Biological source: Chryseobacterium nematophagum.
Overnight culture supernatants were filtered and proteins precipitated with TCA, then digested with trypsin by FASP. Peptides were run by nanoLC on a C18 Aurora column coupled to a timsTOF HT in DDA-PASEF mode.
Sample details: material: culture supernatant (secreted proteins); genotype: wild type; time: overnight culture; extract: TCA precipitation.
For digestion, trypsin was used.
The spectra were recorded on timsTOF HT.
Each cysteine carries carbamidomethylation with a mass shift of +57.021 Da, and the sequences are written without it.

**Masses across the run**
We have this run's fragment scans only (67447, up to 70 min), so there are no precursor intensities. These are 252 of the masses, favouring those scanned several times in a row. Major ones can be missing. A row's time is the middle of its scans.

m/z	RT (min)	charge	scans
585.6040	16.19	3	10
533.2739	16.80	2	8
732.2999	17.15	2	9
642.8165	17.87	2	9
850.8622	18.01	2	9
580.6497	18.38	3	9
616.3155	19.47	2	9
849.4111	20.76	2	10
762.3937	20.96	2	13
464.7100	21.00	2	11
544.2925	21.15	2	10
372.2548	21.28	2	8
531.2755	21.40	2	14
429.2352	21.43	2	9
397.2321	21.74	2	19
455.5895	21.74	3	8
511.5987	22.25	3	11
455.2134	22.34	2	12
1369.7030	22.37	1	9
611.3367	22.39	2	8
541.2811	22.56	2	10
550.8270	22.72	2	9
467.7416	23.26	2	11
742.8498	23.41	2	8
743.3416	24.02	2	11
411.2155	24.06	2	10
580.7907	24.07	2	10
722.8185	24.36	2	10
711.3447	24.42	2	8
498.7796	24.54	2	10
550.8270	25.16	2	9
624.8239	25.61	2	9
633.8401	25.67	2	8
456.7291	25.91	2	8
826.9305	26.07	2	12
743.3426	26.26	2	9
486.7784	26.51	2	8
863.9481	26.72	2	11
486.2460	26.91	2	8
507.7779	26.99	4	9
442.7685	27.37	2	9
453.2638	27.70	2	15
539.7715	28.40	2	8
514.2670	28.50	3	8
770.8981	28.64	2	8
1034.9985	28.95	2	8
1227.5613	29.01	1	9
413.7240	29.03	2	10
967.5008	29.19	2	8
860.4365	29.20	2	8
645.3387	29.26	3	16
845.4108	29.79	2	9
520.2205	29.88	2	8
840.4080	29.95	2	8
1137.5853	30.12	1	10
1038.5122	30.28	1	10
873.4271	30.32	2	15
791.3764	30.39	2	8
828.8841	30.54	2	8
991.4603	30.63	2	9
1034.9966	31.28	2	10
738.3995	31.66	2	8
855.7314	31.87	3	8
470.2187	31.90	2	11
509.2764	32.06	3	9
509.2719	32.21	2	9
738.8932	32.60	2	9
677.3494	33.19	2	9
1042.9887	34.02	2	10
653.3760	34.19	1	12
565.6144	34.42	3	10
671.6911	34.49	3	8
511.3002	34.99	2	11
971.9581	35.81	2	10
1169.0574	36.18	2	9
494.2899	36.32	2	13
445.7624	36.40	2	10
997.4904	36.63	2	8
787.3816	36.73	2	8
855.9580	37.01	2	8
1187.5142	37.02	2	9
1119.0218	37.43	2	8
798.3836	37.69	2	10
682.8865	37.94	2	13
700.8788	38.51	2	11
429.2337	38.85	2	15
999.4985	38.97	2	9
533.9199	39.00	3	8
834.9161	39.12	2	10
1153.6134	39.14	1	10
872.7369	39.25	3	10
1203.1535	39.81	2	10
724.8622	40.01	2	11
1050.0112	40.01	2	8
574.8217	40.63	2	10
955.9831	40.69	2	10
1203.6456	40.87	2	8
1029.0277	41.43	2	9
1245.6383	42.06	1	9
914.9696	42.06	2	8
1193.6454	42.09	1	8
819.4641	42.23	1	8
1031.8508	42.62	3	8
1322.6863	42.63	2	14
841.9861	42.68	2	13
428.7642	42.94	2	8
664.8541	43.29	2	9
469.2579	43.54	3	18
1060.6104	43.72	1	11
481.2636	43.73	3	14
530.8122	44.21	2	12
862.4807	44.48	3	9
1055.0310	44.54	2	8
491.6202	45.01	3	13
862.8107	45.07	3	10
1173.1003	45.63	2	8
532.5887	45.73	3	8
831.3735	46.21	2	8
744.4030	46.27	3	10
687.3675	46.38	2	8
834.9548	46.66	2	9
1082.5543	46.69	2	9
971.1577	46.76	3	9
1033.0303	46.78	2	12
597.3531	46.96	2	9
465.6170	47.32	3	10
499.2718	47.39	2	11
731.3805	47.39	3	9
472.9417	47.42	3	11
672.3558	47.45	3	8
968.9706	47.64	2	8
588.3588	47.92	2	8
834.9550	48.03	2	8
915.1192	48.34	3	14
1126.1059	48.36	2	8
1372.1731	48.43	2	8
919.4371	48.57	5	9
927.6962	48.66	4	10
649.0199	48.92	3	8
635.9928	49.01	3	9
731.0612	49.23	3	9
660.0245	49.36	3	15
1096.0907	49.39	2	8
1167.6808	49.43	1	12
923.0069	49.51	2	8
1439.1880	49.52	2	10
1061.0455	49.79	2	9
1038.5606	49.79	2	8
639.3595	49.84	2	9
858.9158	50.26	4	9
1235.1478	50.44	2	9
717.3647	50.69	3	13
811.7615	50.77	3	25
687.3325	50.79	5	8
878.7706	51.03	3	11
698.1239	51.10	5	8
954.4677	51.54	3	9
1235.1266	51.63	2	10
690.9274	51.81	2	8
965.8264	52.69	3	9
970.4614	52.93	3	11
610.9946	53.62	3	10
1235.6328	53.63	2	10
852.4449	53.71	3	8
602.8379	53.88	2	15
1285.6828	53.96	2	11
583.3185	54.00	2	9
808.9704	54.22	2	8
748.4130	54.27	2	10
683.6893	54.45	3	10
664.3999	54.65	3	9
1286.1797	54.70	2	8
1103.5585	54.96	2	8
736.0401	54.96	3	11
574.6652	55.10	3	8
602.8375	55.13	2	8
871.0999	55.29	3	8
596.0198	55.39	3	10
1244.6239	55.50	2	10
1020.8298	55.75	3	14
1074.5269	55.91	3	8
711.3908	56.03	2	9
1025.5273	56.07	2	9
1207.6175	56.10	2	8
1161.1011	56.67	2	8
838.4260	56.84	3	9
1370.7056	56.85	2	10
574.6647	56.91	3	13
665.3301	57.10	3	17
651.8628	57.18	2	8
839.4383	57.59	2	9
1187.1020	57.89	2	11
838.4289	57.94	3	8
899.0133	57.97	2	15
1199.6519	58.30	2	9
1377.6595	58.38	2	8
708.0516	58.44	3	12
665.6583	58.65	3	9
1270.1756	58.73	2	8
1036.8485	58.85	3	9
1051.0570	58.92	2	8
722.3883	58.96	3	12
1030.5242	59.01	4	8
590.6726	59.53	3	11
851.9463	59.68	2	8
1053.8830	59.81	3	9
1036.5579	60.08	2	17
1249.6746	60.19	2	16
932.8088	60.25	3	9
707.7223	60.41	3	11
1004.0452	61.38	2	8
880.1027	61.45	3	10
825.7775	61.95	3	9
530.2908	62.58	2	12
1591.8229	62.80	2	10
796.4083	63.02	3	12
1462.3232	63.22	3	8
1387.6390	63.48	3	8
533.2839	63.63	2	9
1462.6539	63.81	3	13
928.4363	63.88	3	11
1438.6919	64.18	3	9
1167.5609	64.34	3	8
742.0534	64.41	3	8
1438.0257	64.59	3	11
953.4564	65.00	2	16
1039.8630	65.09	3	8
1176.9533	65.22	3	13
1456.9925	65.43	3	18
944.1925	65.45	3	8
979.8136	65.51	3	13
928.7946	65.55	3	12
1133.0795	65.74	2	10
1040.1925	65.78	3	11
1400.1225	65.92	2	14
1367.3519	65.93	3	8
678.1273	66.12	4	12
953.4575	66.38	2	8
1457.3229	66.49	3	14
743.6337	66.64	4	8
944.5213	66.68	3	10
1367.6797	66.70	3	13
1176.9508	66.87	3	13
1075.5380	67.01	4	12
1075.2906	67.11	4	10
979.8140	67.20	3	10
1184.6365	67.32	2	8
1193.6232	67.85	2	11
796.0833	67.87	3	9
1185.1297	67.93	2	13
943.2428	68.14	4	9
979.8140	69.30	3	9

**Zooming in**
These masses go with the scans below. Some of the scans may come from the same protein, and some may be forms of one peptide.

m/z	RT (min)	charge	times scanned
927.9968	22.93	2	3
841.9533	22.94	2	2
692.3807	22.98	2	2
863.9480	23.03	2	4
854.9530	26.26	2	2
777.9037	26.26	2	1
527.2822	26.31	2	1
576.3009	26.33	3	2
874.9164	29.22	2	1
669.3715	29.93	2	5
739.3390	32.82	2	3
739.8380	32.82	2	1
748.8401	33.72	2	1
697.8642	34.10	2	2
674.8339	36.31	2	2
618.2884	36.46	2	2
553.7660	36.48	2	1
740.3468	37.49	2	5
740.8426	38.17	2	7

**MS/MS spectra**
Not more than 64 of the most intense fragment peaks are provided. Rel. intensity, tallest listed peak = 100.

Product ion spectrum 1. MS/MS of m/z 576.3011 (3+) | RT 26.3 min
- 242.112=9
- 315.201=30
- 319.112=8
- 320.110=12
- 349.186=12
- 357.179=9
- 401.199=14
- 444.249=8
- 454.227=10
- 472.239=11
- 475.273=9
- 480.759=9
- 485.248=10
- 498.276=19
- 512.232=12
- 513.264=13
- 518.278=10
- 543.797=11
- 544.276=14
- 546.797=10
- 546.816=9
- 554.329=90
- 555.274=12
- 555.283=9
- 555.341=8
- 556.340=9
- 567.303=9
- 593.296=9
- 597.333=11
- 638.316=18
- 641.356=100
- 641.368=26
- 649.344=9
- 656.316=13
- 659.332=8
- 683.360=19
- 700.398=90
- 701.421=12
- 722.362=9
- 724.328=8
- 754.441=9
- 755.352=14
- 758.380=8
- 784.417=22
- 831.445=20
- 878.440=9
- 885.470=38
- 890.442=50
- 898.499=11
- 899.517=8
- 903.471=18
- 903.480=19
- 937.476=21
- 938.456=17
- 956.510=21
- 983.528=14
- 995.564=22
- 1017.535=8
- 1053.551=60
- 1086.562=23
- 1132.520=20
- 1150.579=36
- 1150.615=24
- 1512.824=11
Candidate sequences: {"TAEVATTPATTEPAAPAK": "99%"}
Protein: DUF1573 domain-containing protein (D1632_06425, A0A3M7LBB2)
Labelled peaks:
- 315.201: y3
- 401.199: b4
- 454.227: b5-H2O
- 472.239: b5
- 518.278: y11-H2O++
- 554.329: y6
- 555.274: b6-H2O
- 656.316: b7-H2O
- 683.360: y7
- 784.417: y8
- 885.470: y9
- 956.510: y10
- 1053.551: y11

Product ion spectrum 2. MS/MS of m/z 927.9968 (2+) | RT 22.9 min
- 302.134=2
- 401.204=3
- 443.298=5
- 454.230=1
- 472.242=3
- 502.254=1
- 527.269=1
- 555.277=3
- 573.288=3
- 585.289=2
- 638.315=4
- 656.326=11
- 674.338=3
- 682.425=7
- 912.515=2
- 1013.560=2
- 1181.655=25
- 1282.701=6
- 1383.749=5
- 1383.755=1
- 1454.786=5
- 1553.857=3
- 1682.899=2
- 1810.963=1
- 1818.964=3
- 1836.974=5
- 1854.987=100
Compared with scan 1, the neutral mass is about 128.10 Da heavier. Recurring here: that scan's b4 and b5. Moved by the same mass: scan 1's y3 to 443.298 (y4 here), y6 to 682.425 (y7 here), y8 to 912.515 (y9 here), y9 to 1013.560 (y10 here), y11 to 1181.655 (y12 here).
Candidate sequences: {"TAEVATTPATTEPAAPAKK": "99%"}
Protein: DUF1573 domain-containing protein (D1632_06425, A0A3M7LBB2)
Labelled peaks:
- 302.134: b3
- 401.204: b4
- 443.298: y4
- 454.230: b5-H2O
- 472.242: b5
- 555.277: b6-H2O
- 573.288: b6
- 656.326: b7-H2O
- 674.338: b7
- 682.425: y7
- 912.515: y9
- 1013.560: y10
- 1181.655: y12
- 1282.701: y13
- 1383.749: y14
- 1454.786: y15
- 1553.857: y16
- 1682.899: y17
- 1854.987: precursor

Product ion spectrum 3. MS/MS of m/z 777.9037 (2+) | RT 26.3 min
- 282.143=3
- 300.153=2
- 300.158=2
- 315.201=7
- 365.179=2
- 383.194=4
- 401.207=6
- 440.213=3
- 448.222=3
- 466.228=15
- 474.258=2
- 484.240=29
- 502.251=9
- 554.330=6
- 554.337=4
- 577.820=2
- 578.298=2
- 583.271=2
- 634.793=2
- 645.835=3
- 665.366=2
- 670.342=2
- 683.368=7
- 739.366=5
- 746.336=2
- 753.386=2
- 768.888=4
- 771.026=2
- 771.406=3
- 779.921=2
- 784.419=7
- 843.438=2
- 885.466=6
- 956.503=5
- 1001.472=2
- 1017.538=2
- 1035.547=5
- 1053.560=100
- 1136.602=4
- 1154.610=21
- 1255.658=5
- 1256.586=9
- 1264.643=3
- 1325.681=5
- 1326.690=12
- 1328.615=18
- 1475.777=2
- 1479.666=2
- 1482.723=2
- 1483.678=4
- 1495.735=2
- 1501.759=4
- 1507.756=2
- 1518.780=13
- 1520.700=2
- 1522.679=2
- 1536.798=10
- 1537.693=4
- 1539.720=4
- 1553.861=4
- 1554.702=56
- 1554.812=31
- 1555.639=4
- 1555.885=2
Compared with scan 1, this peptide measures about 172.09 Da lighter. Shared peaks include that scan's y3, y6, y7, y8, y9, y10 and y11. Moved by the same mass: scan 1's b5 to 300.158 (b3 here).
Candidate sequences: {"EVATTPATTEPAAPAK": "99%"}
Protein: DUF1573 domain-containing protein (D1632_06425, A0A3M7LBB2)
Labelled peaks:
- 282.143: b3-H2O
- 300.158: b3
- 315.201: y3
- 383.194: b4-H2O
- 401.207: b4
- 474.258: a5
- 484.240: b5-H2O
- 502.251: b5
- 554.330: y6
- 665.366: y7-H2O
- 670.342: b7
- 683.368: y7
- 753.386: b8-H2O
- 768.888: precursor-H2O++
- 784.419: y8
- 885.466: y9
- 956.503: y10
- 1001.472: b10
- 1035.547: y11-H2O
- 1053.560: y11
- 1136.602: y12-H2O
- 1154.610: y12
- 1255.658: y13
- 1326.690: y14

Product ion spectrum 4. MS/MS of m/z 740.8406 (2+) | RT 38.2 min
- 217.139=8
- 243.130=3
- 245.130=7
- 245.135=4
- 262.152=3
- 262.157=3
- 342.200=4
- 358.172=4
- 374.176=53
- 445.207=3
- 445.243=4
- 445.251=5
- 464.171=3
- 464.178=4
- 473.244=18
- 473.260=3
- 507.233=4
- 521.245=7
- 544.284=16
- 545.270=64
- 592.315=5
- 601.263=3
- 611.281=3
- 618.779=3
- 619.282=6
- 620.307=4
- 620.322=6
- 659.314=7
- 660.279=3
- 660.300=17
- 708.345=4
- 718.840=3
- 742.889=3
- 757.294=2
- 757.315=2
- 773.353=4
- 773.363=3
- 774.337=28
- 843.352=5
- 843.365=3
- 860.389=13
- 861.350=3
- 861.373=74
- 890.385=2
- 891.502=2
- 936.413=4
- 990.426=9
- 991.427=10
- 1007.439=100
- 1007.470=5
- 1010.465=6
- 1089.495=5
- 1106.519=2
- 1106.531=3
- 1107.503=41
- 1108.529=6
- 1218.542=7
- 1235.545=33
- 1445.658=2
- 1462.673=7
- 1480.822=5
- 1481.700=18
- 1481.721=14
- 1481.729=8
Candidate sequences: {"MIEVFSNDPAN(+0.98)SR": "90%"}
Protein: DUF1573 domain-containing protein (D1632_06425, A0A3M7LBB2)
Labelled peaks:
- 217.139: a2
- 245.130: b2
- 262.152: y2
- 374.176: b3
- 445.251: a4
- 464.178: int FSND
- 473.244: b4
- 545.270: y5
- 592.315: a5
- 618.779: y11++
- 620.307: b5
- 660.300: y6
- 757.315: y7-NH3
- 774.337: y7
- 843.365: y8-H2O
- 861.373: y8
- 936.413: b8
- 990.426: y9-H2O
- 991.427: y9-NH3
- 1089.495: y10-H2O
- 1107.503: y10
- 1218.542: y11-H2O

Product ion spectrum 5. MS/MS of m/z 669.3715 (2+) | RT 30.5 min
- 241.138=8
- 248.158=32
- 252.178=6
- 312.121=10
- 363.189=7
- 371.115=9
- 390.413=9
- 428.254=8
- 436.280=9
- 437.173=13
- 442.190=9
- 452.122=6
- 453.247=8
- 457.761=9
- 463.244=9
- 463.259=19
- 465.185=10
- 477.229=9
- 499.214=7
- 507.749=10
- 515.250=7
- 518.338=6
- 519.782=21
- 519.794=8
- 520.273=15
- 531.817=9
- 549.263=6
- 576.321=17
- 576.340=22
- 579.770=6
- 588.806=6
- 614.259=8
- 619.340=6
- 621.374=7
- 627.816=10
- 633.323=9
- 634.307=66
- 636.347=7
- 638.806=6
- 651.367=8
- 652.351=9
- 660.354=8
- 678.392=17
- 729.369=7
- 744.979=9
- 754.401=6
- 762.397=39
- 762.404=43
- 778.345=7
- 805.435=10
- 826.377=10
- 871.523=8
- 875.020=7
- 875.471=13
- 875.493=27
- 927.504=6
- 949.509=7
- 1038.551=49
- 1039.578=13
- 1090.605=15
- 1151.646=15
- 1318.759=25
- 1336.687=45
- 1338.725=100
Candidate sequences: {"SVIYIKGN(+0.98)VDTK": "70%"}
Protein: DUF1573 domain-containing protein (D1632_06425, A0A3M7LBB2), if the peptide is right
Labelled peaks:
- 248.158: y2
- 363.189: y3
- 463.259: b4
- 518.338: int IYIK
- 519.782: y9++
- 576.321: y10++
- 576.340: b5
- 634.307: y6
- 660.354: precursor-H2O++
- 762.397: y7
- 875.493: y8
- 1038.551: y9
- 1151.646: y10

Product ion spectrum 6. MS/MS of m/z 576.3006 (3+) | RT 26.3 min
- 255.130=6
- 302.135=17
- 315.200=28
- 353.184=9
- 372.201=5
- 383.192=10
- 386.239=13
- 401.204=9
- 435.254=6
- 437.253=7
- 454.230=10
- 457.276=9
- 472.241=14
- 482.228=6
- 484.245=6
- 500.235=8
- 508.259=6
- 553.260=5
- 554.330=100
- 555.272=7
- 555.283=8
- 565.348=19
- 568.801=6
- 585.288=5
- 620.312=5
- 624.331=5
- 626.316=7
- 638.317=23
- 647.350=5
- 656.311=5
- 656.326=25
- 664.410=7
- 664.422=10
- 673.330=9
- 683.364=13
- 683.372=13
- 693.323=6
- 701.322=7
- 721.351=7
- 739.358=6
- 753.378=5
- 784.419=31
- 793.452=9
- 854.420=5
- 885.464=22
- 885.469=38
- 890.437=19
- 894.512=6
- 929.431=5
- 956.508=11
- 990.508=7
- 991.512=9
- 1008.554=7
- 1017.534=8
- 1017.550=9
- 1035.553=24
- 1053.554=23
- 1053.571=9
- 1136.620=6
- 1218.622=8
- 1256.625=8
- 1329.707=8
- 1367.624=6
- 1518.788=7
Same precursor as scan 1 and at about the same time. Recurring here: scan 1's b5, y3, y6, y7, y8, y9, y10 and y11.
Candidate sequences: {"TAEVATTPATTEPAAPAK": "99%"}
Protein: DUF1573 domain-containing protein (D1632_06425, A0A3M7LBB2)
Labelled peaks:
- 302.135: b3
- 315.200: y3
- 383.192: b4-H2O
- 386.239: y4
- 401.204: b4
- 454.230: b5-H2O
- 457.276: y5
- 472.241: b5
- 500.235: int PATTE
- 554.330: y6
- 555.272: b6-H2O
- 568.801: y12-H2O++
- 656.326: b7-H2O
- 683.372: y7
- 753.378: b8-H2O
- 784.419: y8
- 885.469: y9
- 956.508: y10
- 1035.553: y11-H2O
- 1053.554: y11

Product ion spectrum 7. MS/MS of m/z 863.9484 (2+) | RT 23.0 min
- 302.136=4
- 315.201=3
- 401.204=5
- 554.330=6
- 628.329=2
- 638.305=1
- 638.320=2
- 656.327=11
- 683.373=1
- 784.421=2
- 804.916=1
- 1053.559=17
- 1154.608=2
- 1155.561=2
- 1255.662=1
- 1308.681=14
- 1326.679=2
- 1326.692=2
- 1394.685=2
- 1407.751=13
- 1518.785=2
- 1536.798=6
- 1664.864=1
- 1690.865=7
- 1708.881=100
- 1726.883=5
The same neutral mass as scan 1, in a different charge state, but 3 min earlier. The peaks in common include scan 1's b4, y3, y6, y7, y8 and y11.
Candidate sequences: {"TAEVATTPATTEPAAPAK": "99%"}
Protein: DUF1573 domain-containing protein (D1632_06425, A0A3M7LBB2)
Labelled peaks:
- 302.136: b3
- 315.201: y3
- 401.204: b4
- 554.330: y6
- 628.329: y13++
- 656.327: b7-H2O
- 683.373: y7
- 784.421: y8
- 804.916: y17-NH3++
- 1053.559: y11
- 1154.608: y12
- 1155.561: b12-H2O
- 1255.662: y13
- 1308.681: y14-H2O
- 1326.692: y14
- 1394.685: b15-H2O
- 1407.751: y15-H2O
- 1536.798: y16-H2O
- 1726.883: precursor

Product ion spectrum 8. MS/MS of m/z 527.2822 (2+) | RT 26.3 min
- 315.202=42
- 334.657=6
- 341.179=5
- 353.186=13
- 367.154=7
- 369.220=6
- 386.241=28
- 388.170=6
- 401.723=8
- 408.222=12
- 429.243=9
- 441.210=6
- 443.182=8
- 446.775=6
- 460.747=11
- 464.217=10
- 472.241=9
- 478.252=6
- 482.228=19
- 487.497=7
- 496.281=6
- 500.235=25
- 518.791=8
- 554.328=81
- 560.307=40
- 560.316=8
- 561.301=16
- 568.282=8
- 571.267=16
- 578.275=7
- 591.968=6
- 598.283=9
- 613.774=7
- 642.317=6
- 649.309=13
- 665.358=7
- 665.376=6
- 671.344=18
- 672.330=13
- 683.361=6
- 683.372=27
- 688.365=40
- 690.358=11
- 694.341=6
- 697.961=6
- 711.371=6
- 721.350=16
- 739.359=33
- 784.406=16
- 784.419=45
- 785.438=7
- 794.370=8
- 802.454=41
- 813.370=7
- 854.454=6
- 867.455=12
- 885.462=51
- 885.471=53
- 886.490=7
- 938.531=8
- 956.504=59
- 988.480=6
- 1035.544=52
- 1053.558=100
Against scan 3, this peptide measures about 501.24 Da lighter. Shared peaks include scan 3's y3, y6, y7, y8, y9 and y10. Moved by the same mass: scan 3's b10 to 500.235 (b5 here).
Candidate sequences: {"PATTEPAAPAK": "99%"}
Protein: DUF1573 domain-containing protein (D1632_06425, A0A3M7LBB2)
Labelled peaks:
- 315.202: y3
- 353.186: b4-H2O
- 386.241: y4
- 408.222: int PAAPA
- 472.241: a5
- 482.228: b5-H2O
- 500.235: b5
- 554.328: y6
- 665.358: y7-H2O
- 683.372: y7
- 711.371: a8
- 721.350: b8-H2O
- 739.359: b8
- 784.419: y8
- 867.455: y9-H2O
- 885.471: y9
- 956.504: y10
- 1053.558: precursor

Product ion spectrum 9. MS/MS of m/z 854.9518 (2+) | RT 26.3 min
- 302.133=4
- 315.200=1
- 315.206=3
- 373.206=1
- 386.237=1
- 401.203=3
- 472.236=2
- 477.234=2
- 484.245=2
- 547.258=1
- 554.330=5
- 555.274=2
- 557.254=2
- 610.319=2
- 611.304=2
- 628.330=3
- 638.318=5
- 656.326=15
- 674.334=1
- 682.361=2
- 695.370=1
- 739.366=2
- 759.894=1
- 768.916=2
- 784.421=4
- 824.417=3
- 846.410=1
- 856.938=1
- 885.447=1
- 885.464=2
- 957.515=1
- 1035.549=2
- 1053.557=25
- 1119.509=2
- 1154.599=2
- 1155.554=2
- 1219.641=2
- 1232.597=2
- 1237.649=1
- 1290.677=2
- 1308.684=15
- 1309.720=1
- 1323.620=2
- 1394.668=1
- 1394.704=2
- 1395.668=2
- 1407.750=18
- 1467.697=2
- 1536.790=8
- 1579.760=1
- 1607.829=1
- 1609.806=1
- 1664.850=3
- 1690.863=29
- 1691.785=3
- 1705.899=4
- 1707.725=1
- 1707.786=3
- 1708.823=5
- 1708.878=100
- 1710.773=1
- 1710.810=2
Compared with scan 6, the neutral mass is about 17.99 Da lighter. The peaks in common include that scan's b4, b5, y3, y4, y6, y8, y9 and y11.
Candidate sequences: {"TAEVAT(-18.01)TPATTEPAAPAK": "85%", "TAEVATT(-18.01)PATTEPAAPAK": "5%"}
Protein: DUF1573 domain-containing protein (D1632_06425, A0A3M7LBB2)
Labelled peaks, taking the likeliest candidate:
- 302.133: b3
- 315.200: y3
- 373.206: a4
- 386.237: y4
- 401.203: b4
- 472.236: b5
- 554.330: y6
- 555.274: b6
- 610.319: y13-H2O++
- 628.330: a7
- 638.318: b7-H2O
- 656.326: b7
- 695.370: y15-H2O++
- 759.894: y16-H2O++
- 784.421: y8
- 824.417: b9
- 885.464: y9
- 1035.549: y11-H2O
- 1053.557: y11
- 1154.599: y12
- 1155.554: b12
- 1219.641: y13-H2O
- 1237.649: y13
- 1290.677: y14-H2O
- 1308.684: y14
- 1323.620: b14
- 1394.668: b15
- 1395.668: b15 isotope
- 1407.750: y15
- 1536.790: y16
- 1607.829: y17
- 1708.878: precursor

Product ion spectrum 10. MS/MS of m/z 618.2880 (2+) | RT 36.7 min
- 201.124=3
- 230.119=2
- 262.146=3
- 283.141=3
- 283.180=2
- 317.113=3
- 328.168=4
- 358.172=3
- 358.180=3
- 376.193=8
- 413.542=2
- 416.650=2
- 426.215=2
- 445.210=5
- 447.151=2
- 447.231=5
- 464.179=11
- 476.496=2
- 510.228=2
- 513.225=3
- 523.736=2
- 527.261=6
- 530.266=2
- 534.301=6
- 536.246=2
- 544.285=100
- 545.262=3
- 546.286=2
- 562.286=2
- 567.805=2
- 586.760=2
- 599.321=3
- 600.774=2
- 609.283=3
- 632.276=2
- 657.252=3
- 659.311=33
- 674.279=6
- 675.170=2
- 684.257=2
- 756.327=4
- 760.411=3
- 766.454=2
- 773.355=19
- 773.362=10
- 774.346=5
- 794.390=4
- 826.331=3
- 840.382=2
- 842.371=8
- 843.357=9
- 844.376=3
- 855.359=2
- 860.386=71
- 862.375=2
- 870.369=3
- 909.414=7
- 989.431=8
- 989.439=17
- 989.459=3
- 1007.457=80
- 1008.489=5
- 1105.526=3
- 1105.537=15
Candidate sequences: {"EVFSNDPANSR": "99%"}
Protein: DUF1573 domain-containing protein (D1632_06425, A0A3M7LBB2)
Labelled peaks:
- 201.124: a2
- 283.141: int PAN
- 317.113: int SND
- 358.180: b3-H2O
- 445.210: b4-H2O
- 447.231: y4
- 464.179: int FSND
- 527.261: y5-NH3
- 544.285: y5
- 609.283: precursor-H2O++
- 659.311: y6
- 674.279: b6-H2O
- 756.327: y7-NH3
- 773.355: y7
- 842.371: b8-H2O
- 843.357: b8-NH3
- 860.386: b8
- 989.439: y9-H2O
- 1007.457: y9

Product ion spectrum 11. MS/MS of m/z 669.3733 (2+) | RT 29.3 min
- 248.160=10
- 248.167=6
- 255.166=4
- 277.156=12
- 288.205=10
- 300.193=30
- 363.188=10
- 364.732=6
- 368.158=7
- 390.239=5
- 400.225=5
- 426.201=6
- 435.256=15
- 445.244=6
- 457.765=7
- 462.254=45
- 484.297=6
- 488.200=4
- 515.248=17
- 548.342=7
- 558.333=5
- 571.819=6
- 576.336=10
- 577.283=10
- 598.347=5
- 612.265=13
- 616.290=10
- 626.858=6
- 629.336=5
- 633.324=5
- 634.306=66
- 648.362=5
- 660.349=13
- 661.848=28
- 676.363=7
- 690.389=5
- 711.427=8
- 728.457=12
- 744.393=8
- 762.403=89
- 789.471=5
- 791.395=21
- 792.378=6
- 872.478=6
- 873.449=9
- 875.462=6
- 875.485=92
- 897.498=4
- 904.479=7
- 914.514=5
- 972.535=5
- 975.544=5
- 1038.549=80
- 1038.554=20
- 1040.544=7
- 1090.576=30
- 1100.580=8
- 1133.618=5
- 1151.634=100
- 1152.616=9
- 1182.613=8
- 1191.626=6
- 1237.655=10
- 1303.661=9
Candidate sequences: {"SVIYIKGN(+0.98)VDTK": "98%"}
Protein: DUF1573 domain-containing protein (D1632_06425, A0A3M7LBB2)
Labelled peaks:
- 248.160: y2
- 277.156: int IY
- 300.193: b3
- 363.188: y3
- 390.239: int IYI
- 445.244: b4-H2O
- 462.254: y4
- 548.342: a5
- 558.333: b5-H2O
- 576.336: b5
- 577.283: y5
- 616.290: y6-H2O
- 634.306: y6
- 744.393: y7-H2O
- 762.403: y7
- 875.485: y8
- 975.544: b9
- 1038.549: y9
- 1090.576: b10
- 1133.618: y10-H2O
- 1151.634: y10
- 1191.626: b11

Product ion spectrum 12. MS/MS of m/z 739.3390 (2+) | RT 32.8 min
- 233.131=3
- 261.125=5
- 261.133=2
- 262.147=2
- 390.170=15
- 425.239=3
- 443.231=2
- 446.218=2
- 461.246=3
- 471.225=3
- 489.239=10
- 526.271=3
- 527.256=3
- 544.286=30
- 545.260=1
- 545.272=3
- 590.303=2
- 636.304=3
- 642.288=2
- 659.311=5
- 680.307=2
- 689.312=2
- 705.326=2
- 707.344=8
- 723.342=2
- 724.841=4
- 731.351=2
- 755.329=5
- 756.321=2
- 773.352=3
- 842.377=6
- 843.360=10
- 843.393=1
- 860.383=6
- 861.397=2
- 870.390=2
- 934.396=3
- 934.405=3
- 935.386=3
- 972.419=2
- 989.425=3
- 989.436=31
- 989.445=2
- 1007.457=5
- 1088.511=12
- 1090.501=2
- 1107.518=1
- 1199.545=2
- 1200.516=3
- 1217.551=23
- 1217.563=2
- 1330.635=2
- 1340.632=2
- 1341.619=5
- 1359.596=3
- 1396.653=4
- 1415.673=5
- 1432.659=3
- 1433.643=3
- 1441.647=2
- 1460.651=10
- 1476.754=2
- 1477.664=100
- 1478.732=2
Relative to scan 10, the neutral mass is about 242.10 Da heavier. Recurring here: that scan's y5, y6 and y7.
Candidate sequences: {"M(+15.99)IEVFS(-18.01)NDPANSR": "80%"}
Protein: DUF1573 domain-containing protein (D1632_06425, A0A3M7LBB2), if the peptide is right
Labelled peaks:
- 233.131: a2
- 261.125: b2
- 262.147: y2
- 390.170: b3
- 425.239: b4-CH4SO
- 471.225: b4-H2O
- 489.239: b4
- 526.271: y5-H2O
- 527.256: y5-NH3
- 544.286: y5
- 636.304: b5
- 642.288: y6-NH3
- 659.311: y6
- 705.326: b6
- 707.344: precursor-CH4SO++
- 756.321: y7-NH3
- 773.352: y7
- 842.377: y8
- 934.396: b8
- 972.419: y9-NH3
- 989.445: y9
- 1088.511: y10
- 1199.545: y11-H2O
- 1200.516: y11-NH3
- 1217.551: y11
- 1330.635: y12
- 1477.664: precursor

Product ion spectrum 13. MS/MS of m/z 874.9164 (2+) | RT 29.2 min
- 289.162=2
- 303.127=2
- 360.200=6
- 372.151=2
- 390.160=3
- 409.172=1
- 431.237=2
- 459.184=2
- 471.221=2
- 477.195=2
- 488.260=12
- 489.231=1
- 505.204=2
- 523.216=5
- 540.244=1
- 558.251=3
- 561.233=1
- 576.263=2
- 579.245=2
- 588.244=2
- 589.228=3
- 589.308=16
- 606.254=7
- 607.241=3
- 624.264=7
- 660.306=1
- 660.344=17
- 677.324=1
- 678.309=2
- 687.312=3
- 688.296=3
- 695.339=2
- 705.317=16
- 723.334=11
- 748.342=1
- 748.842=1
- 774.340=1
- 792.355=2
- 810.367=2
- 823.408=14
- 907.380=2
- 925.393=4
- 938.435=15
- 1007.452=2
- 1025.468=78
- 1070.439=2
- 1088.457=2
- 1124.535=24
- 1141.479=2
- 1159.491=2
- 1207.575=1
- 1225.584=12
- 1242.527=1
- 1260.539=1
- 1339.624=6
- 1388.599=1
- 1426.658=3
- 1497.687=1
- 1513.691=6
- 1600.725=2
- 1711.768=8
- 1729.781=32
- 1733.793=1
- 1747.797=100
Candidate sequences: no reliable match

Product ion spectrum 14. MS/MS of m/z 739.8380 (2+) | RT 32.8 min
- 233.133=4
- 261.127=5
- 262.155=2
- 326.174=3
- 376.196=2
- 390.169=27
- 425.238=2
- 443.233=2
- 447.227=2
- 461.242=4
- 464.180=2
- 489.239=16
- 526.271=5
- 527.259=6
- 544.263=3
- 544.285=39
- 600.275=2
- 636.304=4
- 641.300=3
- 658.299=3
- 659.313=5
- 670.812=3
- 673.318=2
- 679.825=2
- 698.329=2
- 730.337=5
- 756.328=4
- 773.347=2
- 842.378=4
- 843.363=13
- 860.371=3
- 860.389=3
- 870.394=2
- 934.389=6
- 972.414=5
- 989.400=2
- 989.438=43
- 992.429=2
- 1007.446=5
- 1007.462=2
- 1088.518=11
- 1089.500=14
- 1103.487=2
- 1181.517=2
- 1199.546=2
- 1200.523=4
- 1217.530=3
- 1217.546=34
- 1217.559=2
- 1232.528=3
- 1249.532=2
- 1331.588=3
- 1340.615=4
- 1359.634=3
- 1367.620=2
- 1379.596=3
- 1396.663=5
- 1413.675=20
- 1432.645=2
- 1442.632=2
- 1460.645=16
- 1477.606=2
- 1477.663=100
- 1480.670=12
Compared with scan 10, the neutral mass is about 243.10 Da heavier. The peaks in common include scan 10's y4, y5 and y6. Shifted by that mass: scan 10's b8 to 1103.487 (b10 here).
Candidate sequences: {"M(+15.99)IEVFSN(-17.03)DPANSR": "70%"}
Protein: DUF1573 domain-containing protein (D1632_06425, A0A3M7LBB2), if the peptide is right
Labelled peaks:
- 233.133: a2
- 261.127: b2
- 262.155: y2
- 326.174: b3-CH4SO
- 376.196: y3
- 390.169: b3
- 425.238: b4-CH4SO
- 447.227: y4
- 461.242: a4
- 489.239: b4
- 526.271: y5-H2O
- 527.259: y5-NH3
- 544.285: y5
- 636.304: b5
- 641.300: y6-H2O
- 659.313: y6
- 756.328: y7
- 843.363: y8
- 972.414: y9-H2O
- 1089.500: y10
- 1103.487: b10
- 1200.523: y11-H2O
- 1217.530: b11

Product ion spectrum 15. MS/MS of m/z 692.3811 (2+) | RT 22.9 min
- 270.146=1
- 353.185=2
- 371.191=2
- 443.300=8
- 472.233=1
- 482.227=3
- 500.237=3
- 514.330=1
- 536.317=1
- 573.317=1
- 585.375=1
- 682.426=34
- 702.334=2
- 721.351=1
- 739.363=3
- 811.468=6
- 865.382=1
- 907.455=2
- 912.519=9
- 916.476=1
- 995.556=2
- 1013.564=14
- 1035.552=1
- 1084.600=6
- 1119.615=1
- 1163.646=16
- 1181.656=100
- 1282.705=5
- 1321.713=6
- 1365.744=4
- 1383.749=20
Against scan 2, this peptide measures about 471.23 Da lighter. The peaks in common include that scan's y4, y7, y9, y10, y12 and y13.
Candidate sequences: {"TTPATTEPAAPAKK": "99%"}
Protein: DUF1573 domain-containing protein (D1632_06425, A0A3M7LBB2)
Labelled peaks:
- 270.146: int TPA
- 353.185: b4-H2O
- 371.191: b4
- 443.300: y4
- 500.237: int PATTE
- 514.330: y5
- 536.317: int PAAPAK
- 585.375: y6
- 682.426: y7
- 702.334: b7
- 811.468: y8
- 912.519: y9
- 995.556: y10-H2O
- 1013.564: y10
- 1084.600: y11
- 1163.646: y12-H2O
- 1181.656: y12
- 1282.705: y13
- 1383.749: precursor

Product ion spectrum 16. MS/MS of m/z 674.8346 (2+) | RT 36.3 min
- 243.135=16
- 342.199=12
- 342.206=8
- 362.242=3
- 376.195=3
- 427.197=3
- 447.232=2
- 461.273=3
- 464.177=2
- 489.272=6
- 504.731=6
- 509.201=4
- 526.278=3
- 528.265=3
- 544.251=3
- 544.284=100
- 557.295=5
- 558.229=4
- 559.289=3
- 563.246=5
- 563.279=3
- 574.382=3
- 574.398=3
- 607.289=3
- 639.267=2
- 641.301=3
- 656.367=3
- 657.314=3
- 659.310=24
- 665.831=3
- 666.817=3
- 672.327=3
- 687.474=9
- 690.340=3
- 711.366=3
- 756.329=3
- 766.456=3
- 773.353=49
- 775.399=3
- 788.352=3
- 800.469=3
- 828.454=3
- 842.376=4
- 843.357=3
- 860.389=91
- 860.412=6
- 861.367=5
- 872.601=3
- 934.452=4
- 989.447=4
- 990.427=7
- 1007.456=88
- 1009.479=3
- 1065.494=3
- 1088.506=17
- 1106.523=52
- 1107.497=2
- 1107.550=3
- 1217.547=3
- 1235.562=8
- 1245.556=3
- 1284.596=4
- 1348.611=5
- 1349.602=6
Against scan 10, this peptide measures about 113.09 Da heavier. Recurring here: scan 10's y4, y5, y6, y7 and y9.
Candidate sequences: {"IEVFSNDPANSR": "99%"}
Protein: DUF1573 domain-containing protein (D1632_06425, A0A3M7LBB2)
Labelled peaks:
- 243.135: b2
- 342.199: b3
- 376.195: y3
- 447.232: y4
- 461.273: a4
- 464.177: int FSND
- 489.272: b4
- 526.278: y5-H2O
- 544.284: y5
- 641.301: y6-H2O
- 659.310: y6
- 665.831: precursor-H2O++
- 690.340: b6
- 756.329: y7-NH3
- 773.353: y7
- 788.352: b7-NH3
- 842.376: y8-H2O
- 843.357: y8-NH3
- 860.389: y8
- 989.447: y9-H2O
- 990.427: y9-NH3
- 1007.456: y9
- 1088.506: y10-H2O
- 1106.523: y10
- 1217.547: y11-H2O
- 1235.562: y11

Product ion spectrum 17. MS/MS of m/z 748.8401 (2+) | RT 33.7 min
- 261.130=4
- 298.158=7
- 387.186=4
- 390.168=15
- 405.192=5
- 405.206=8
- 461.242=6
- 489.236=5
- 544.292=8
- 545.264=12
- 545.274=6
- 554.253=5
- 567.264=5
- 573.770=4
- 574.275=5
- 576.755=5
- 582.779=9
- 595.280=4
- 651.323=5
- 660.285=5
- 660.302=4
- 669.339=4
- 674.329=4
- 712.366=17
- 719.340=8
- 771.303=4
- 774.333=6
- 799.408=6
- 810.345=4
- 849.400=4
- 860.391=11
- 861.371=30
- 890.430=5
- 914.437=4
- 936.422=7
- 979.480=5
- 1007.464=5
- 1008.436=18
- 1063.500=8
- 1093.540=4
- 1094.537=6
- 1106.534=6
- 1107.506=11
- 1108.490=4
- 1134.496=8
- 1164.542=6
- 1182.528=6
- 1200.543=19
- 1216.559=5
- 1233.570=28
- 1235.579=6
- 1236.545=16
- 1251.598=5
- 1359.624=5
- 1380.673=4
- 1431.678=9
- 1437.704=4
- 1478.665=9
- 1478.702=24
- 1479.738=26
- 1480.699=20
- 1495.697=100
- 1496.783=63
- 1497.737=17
Compared with scan 4, the neutral mass is about 16.00 Da heavier. The peaks in common include that scan's y5, y6, y7, y8 and y10. Moved by the same mass: that scan's b2 to 261.130, b3 to 390.168, b4 to 489.236.
Candidate sequences: {"M(+15.99)IEVFSNDPAN(+0.98)SR": "75%", "M(+15.99)IEVFSN(+0.98)DPANSR": "5%"}
Protein: DUF1573 domain-containing protein (D1632_06425, A0A3M7LBB2)
Labelled peaks, taking the likeliest candidate:
- 261.130: b2
- 390.168: b3
- 461.242: a4
- 489.236: b4
- 545.264: y5
- 554.253: y10++
- 660.302: y6
- 774.333: y7
- 861.371: y8
- 1008.436: y9
- 1107.506: y10
- 1236.545: y11

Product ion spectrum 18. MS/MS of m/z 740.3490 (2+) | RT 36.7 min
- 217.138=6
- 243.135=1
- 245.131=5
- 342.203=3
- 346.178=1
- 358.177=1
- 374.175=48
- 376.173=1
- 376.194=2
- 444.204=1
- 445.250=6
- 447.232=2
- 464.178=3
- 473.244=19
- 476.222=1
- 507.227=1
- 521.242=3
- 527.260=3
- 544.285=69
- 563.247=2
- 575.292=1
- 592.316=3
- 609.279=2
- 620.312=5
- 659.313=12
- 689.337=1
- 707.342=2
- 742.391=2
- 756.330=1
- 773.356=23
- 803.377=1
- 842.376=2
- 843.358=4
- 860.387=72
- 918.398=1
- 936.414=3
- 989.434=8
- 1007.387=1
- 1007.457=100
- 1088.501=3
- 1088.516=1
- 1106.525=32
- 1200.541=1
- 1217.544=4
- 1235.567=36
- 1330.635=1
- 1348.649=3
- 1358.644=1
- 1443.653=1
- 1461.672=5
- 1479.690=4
Relative to scan 4, this peptide measures about 0.98 Da lighter. The peaks in common include scan 4's b2, b3, b4, b5 and b8. Moved by the same mass: scan 4's y5 to 544.285, y6 to 659.313, y7 to 773.356, y8 to 860.387, y10 to 1106.525.
Candidate sequences: {"MIEVFSNDPANSR": "99%"}
Protein: DUF1573 domain-containing protein (D1632_06425, A0A3M7LBB2)
Labelled peaks:
- 217.138: a2
- 243.135: int IE
- 245.131: b2
- 342.203: int IEV
- 346.178: a3
- 374.175: b3
- 376.194: y3
- 445.250: a4
- 447.232: y4
- 464.178: int FSND
- 473.244: b4
- 527.260: y5-NH3
- 544.285: y5
- 592.316: a5
- 609.279: y11-H2O++
- 620.312: b5
- 659.313: y6
- 689.337: b6-H2O
- 707.342: b6
- 756.330: y7-NH3
- 773.356: y7
- 803.377: b7-H2O
- 842.376: y8-H2O
- 843.358: y8-NH3
- 860.387: y8
- 918.398: b8-H2O
- 936.414: b8
- 1007.457: y9
- 1088.516: y10-H2O
- 1106.525: y10
- 1200.541: b11-H2O
- 1235.567: y11
- 1330.635: y12-H2O
- 1348.649: y12
- 1479.690: precursor

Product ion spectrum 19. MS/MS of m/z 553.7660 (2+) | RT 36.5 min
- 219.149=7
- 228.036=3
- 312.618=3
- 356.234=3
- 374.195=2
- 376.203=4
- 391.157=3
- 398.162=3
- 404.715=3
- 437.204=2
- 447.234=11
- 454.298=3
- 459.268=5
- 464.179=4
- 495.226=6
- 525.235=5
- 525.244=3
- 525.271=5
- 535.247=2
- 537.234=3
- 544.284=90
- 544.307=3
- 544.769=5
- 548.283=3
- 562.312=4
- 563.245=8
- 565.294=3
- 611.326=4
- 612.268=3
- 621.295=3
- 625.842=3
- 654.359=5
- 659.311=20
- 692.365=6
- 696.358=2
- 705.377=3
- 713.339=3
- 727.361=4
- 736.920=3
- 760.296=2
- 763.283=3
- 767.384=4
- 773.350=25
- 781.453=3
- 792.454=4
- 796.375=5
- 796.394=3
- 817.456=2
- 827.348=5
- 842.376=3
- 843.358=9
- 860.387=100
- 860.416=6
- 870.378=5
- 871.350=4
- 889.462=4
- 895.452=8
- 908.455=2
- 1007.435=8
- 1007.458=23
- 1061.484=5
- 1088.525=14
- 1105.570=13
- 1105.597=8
Against scan 10, the neutral mass is about 129.04 Da lighter. The peaks in common include scan 10's y4, y5, y6, y7 and y9.
Candidate sequences: {"VFSNDPANSR": "99%"}
Protein: DUF1573 domain-containing protein (D1632_06425, A0A3M7LBB2)
Labelled peaks:
- 219.149: a2
- 447.234: y4
- 464.179: int FSND
- 495.226: y9-H2O++
- 535.247: a5
- 544.284: y5
- 544.769: precursor-H2O++
- 563.245: b5
- 659.311: y6
- 713.339: b7-H2O
- 773.350: y7
- 842.376: y8-H2O
- 843.358: y8-NH3
- 860.387: y8
- 1007.458: y9

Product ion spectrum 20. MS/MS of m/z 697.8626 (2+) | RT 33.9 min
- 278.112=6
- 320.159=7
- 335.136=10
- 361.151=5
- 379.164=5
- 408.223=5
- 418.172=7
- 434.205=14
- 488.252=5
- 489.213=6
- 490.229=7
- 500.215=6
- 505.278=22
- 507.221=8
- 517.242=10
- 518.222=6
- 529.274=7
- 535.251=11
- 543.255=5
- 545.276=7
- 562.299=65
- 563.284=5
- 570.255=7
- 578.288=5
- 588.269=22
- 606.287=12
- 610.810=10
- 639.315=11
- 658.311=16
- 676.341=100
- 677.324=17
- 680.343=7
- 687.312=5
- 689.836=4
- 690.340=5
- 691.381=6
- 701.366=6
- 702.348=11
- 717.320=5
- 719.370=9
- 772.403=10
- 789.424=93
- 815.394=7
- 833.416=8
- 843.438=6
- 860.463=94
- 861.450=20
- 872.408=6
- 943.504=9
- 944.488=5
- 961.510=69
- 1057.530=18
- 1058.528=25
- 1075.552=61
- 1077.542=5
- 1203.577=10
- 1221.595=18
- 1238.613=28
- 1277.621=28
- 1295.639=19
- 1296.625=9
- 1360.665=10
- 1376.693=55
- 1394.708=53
Candidate sequences: {"VGYNTAINGPFNK": "99%"}
Protein: DUF1573 domain-containing protein (D1632_06425, A0A3M7LBB2)
Labelled peaks:
- 278.112: int YN
- 320.159: b3
- 335.136: int GYN
- 361.151: int YNT-H2O
- 379.164: int YNT
- 408.223: y3
- 434.205: b4
- 488.252: y4-NH3
- 505.278: y4
- 517.242: b5-H2O
- 518.222: b5-NH3
- 529.274: y10-H2O++
- 535.251: b5
- 545.276: y5-NH3
- 562.299: y5
- 606.287: b6
- 610.810: y11-H2O++
- 639.315: y12-H2O++
- 676.341: y6
- 691.381: a7
- 701.366: b7-H2O
- 702.348: b7-NH3
- 719.370: b7
- 772.403: y7-NH3
- 789.424: y7
- 833.416: b8
- 843.438: y8-NH3
- 860.463: y8
- 943.504: y9-H2O
- 944.488: y9-NH3
- 961.510: y9
- 1057.530: y10-H2O
- 1058.528: y10-NH3
- 1075.552: y10
- 1221.595: y11-NH3
- 1238.613: y11
- 1277.621: y12-H2O
- 1295.639: y12
- 1394.708: precursor

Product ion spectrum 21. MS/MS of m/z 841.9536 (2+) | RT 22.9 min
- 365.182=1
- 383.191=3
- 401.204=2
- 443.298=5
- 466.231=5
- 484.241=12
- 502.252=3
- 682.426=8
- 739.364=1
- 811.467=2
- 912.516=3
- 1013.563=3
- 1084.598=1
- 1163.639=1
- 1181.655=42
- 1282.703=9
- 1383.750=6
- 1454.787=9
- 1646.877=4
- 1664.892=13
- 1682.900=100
Compared with scan 3, the neutral mass is about 128.10 Da heavier. Recurring here: scan 3's b4 and b5. Shifted by that mass: scan 3's y3 to 443.298 (y4 here), y6 to 682.426 (y7 here), y7 to 811.467 (y8 here), y8 to 912.516 (y9 here), y9 to 1013.563 (y10 here).
Candidate sequences: {"EVATTPATTEPAAPAKK": "99%"}
Protein: DUF1573 domain-containing protein (D1632_06425, A0A3M7LBB2)
Labelled peaks:
- 383.191: b4-H2O
- 401.204: b4
- 443.298: y4
- 484.241: b5-H2O
- 502.252: b5
- 682.426: y7
- 811.467: y8
- 912.516: y9
- 1013.563: y10
- 1084.598: y11
- 1163.639: y12-H2O
- 1181.655: y12
- 1282.703: y13
- 1383.750: y14
- 1454.787: y15
- 1682.900: precursor

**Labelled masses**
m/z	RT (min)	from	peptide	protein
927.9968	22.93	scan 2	TAEVATTPATTEPAAPAKK	DUF1573 domain-containing protein (A0A3M7LBB2)
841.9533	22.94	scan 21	EVATTPATTEPAAPAKK	DUF1573 domain-containing protein (A0A3M7LBB2)
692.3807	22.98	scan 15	TTPATTEPAAPAKK	DUF1573 domain-containing protein (A0A3M7LBB2)
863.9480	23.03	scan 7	TAEVATTPATTEPAAPAK	DUF1573 domain-containing protein (A0A3M7LBB2)
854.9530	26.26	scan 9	TAEVAT(-18.01)TPATTEPAAPAK (site uncertain)	DUF1573 domain-containing protein (A0A3M7LBB2)
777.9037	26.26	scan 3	EVATTPATTEPAAPAK	DUF1573 domain-containing protein (A0A3M7LBB2)
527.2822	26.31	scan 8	PATTEPAAPAK	DUF1573 domain-containing protein (A0A3M7LBB2)
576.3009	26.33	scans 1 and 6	TAEVATTPATTEPAAPAK	DUF1573 domain-containing protein (A0A3M7LBB2)
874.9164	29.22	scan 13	unknown	-
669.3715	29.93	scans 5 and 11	SVIYIKGN(+0.98)VDTK	DUF1573 domain-containing protein (A0A3M7LBB2)
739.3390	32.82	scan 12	M(+15.99)IEVFS(-18.01)NDPANSR (uncertain)	DUF1573 domain-containing protein (A0A3M7LBB2), if the peptide is right
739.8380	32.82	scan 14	M(+15.99)IEVFSN(-17.03)DPANSR (uncertain)	DUF1573 domain-containing protein (A0A3M7LBB2), if the peptide is right
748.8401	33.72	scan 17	M(+15.99)IEVFSNDPAN(+0.98)SR (site uncertain)	DUF1573 domain-containing protein (A0A3M7LBB2)
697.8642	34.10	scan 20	VGYNTAINGPFNK	DUF1573 domain-containing protein (A0A3M7LBB2)
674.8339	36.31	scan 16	IEVFSNDPANSR	DUF1573 domain-containing protein (A0A3M7LBB2)
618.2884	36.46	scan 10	EVFSNDPANSR	DUF1573 domain-containing protein (A0A3M7LBB2)
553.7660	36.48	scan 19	VFSNDPANSR	DUF1573 domain-containing protein (A0A3M7LBB2)
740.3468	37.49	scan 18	MIEVFSNDPANSR	DUF1573 domain-containing protein (A0A3M7LBB2)
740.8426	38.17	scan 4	MIEVFSNDPAN(+0.98)SR	DUF1573 domain-containing protein (A0A3M7LBB2)

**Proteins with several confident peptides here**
- Scans 1, 2, 3, 4, 6, 7, 8, 9, 10, 11, 15, 16, 17, 18, 19, 20 and 21: 12 peptides of DUF1573 domain-containing protein (D1632_06425, A0A3M7LBB2). These scans cover residues 85-141 of its 149 residues. Scans 5, 12 and 14 may belong here too.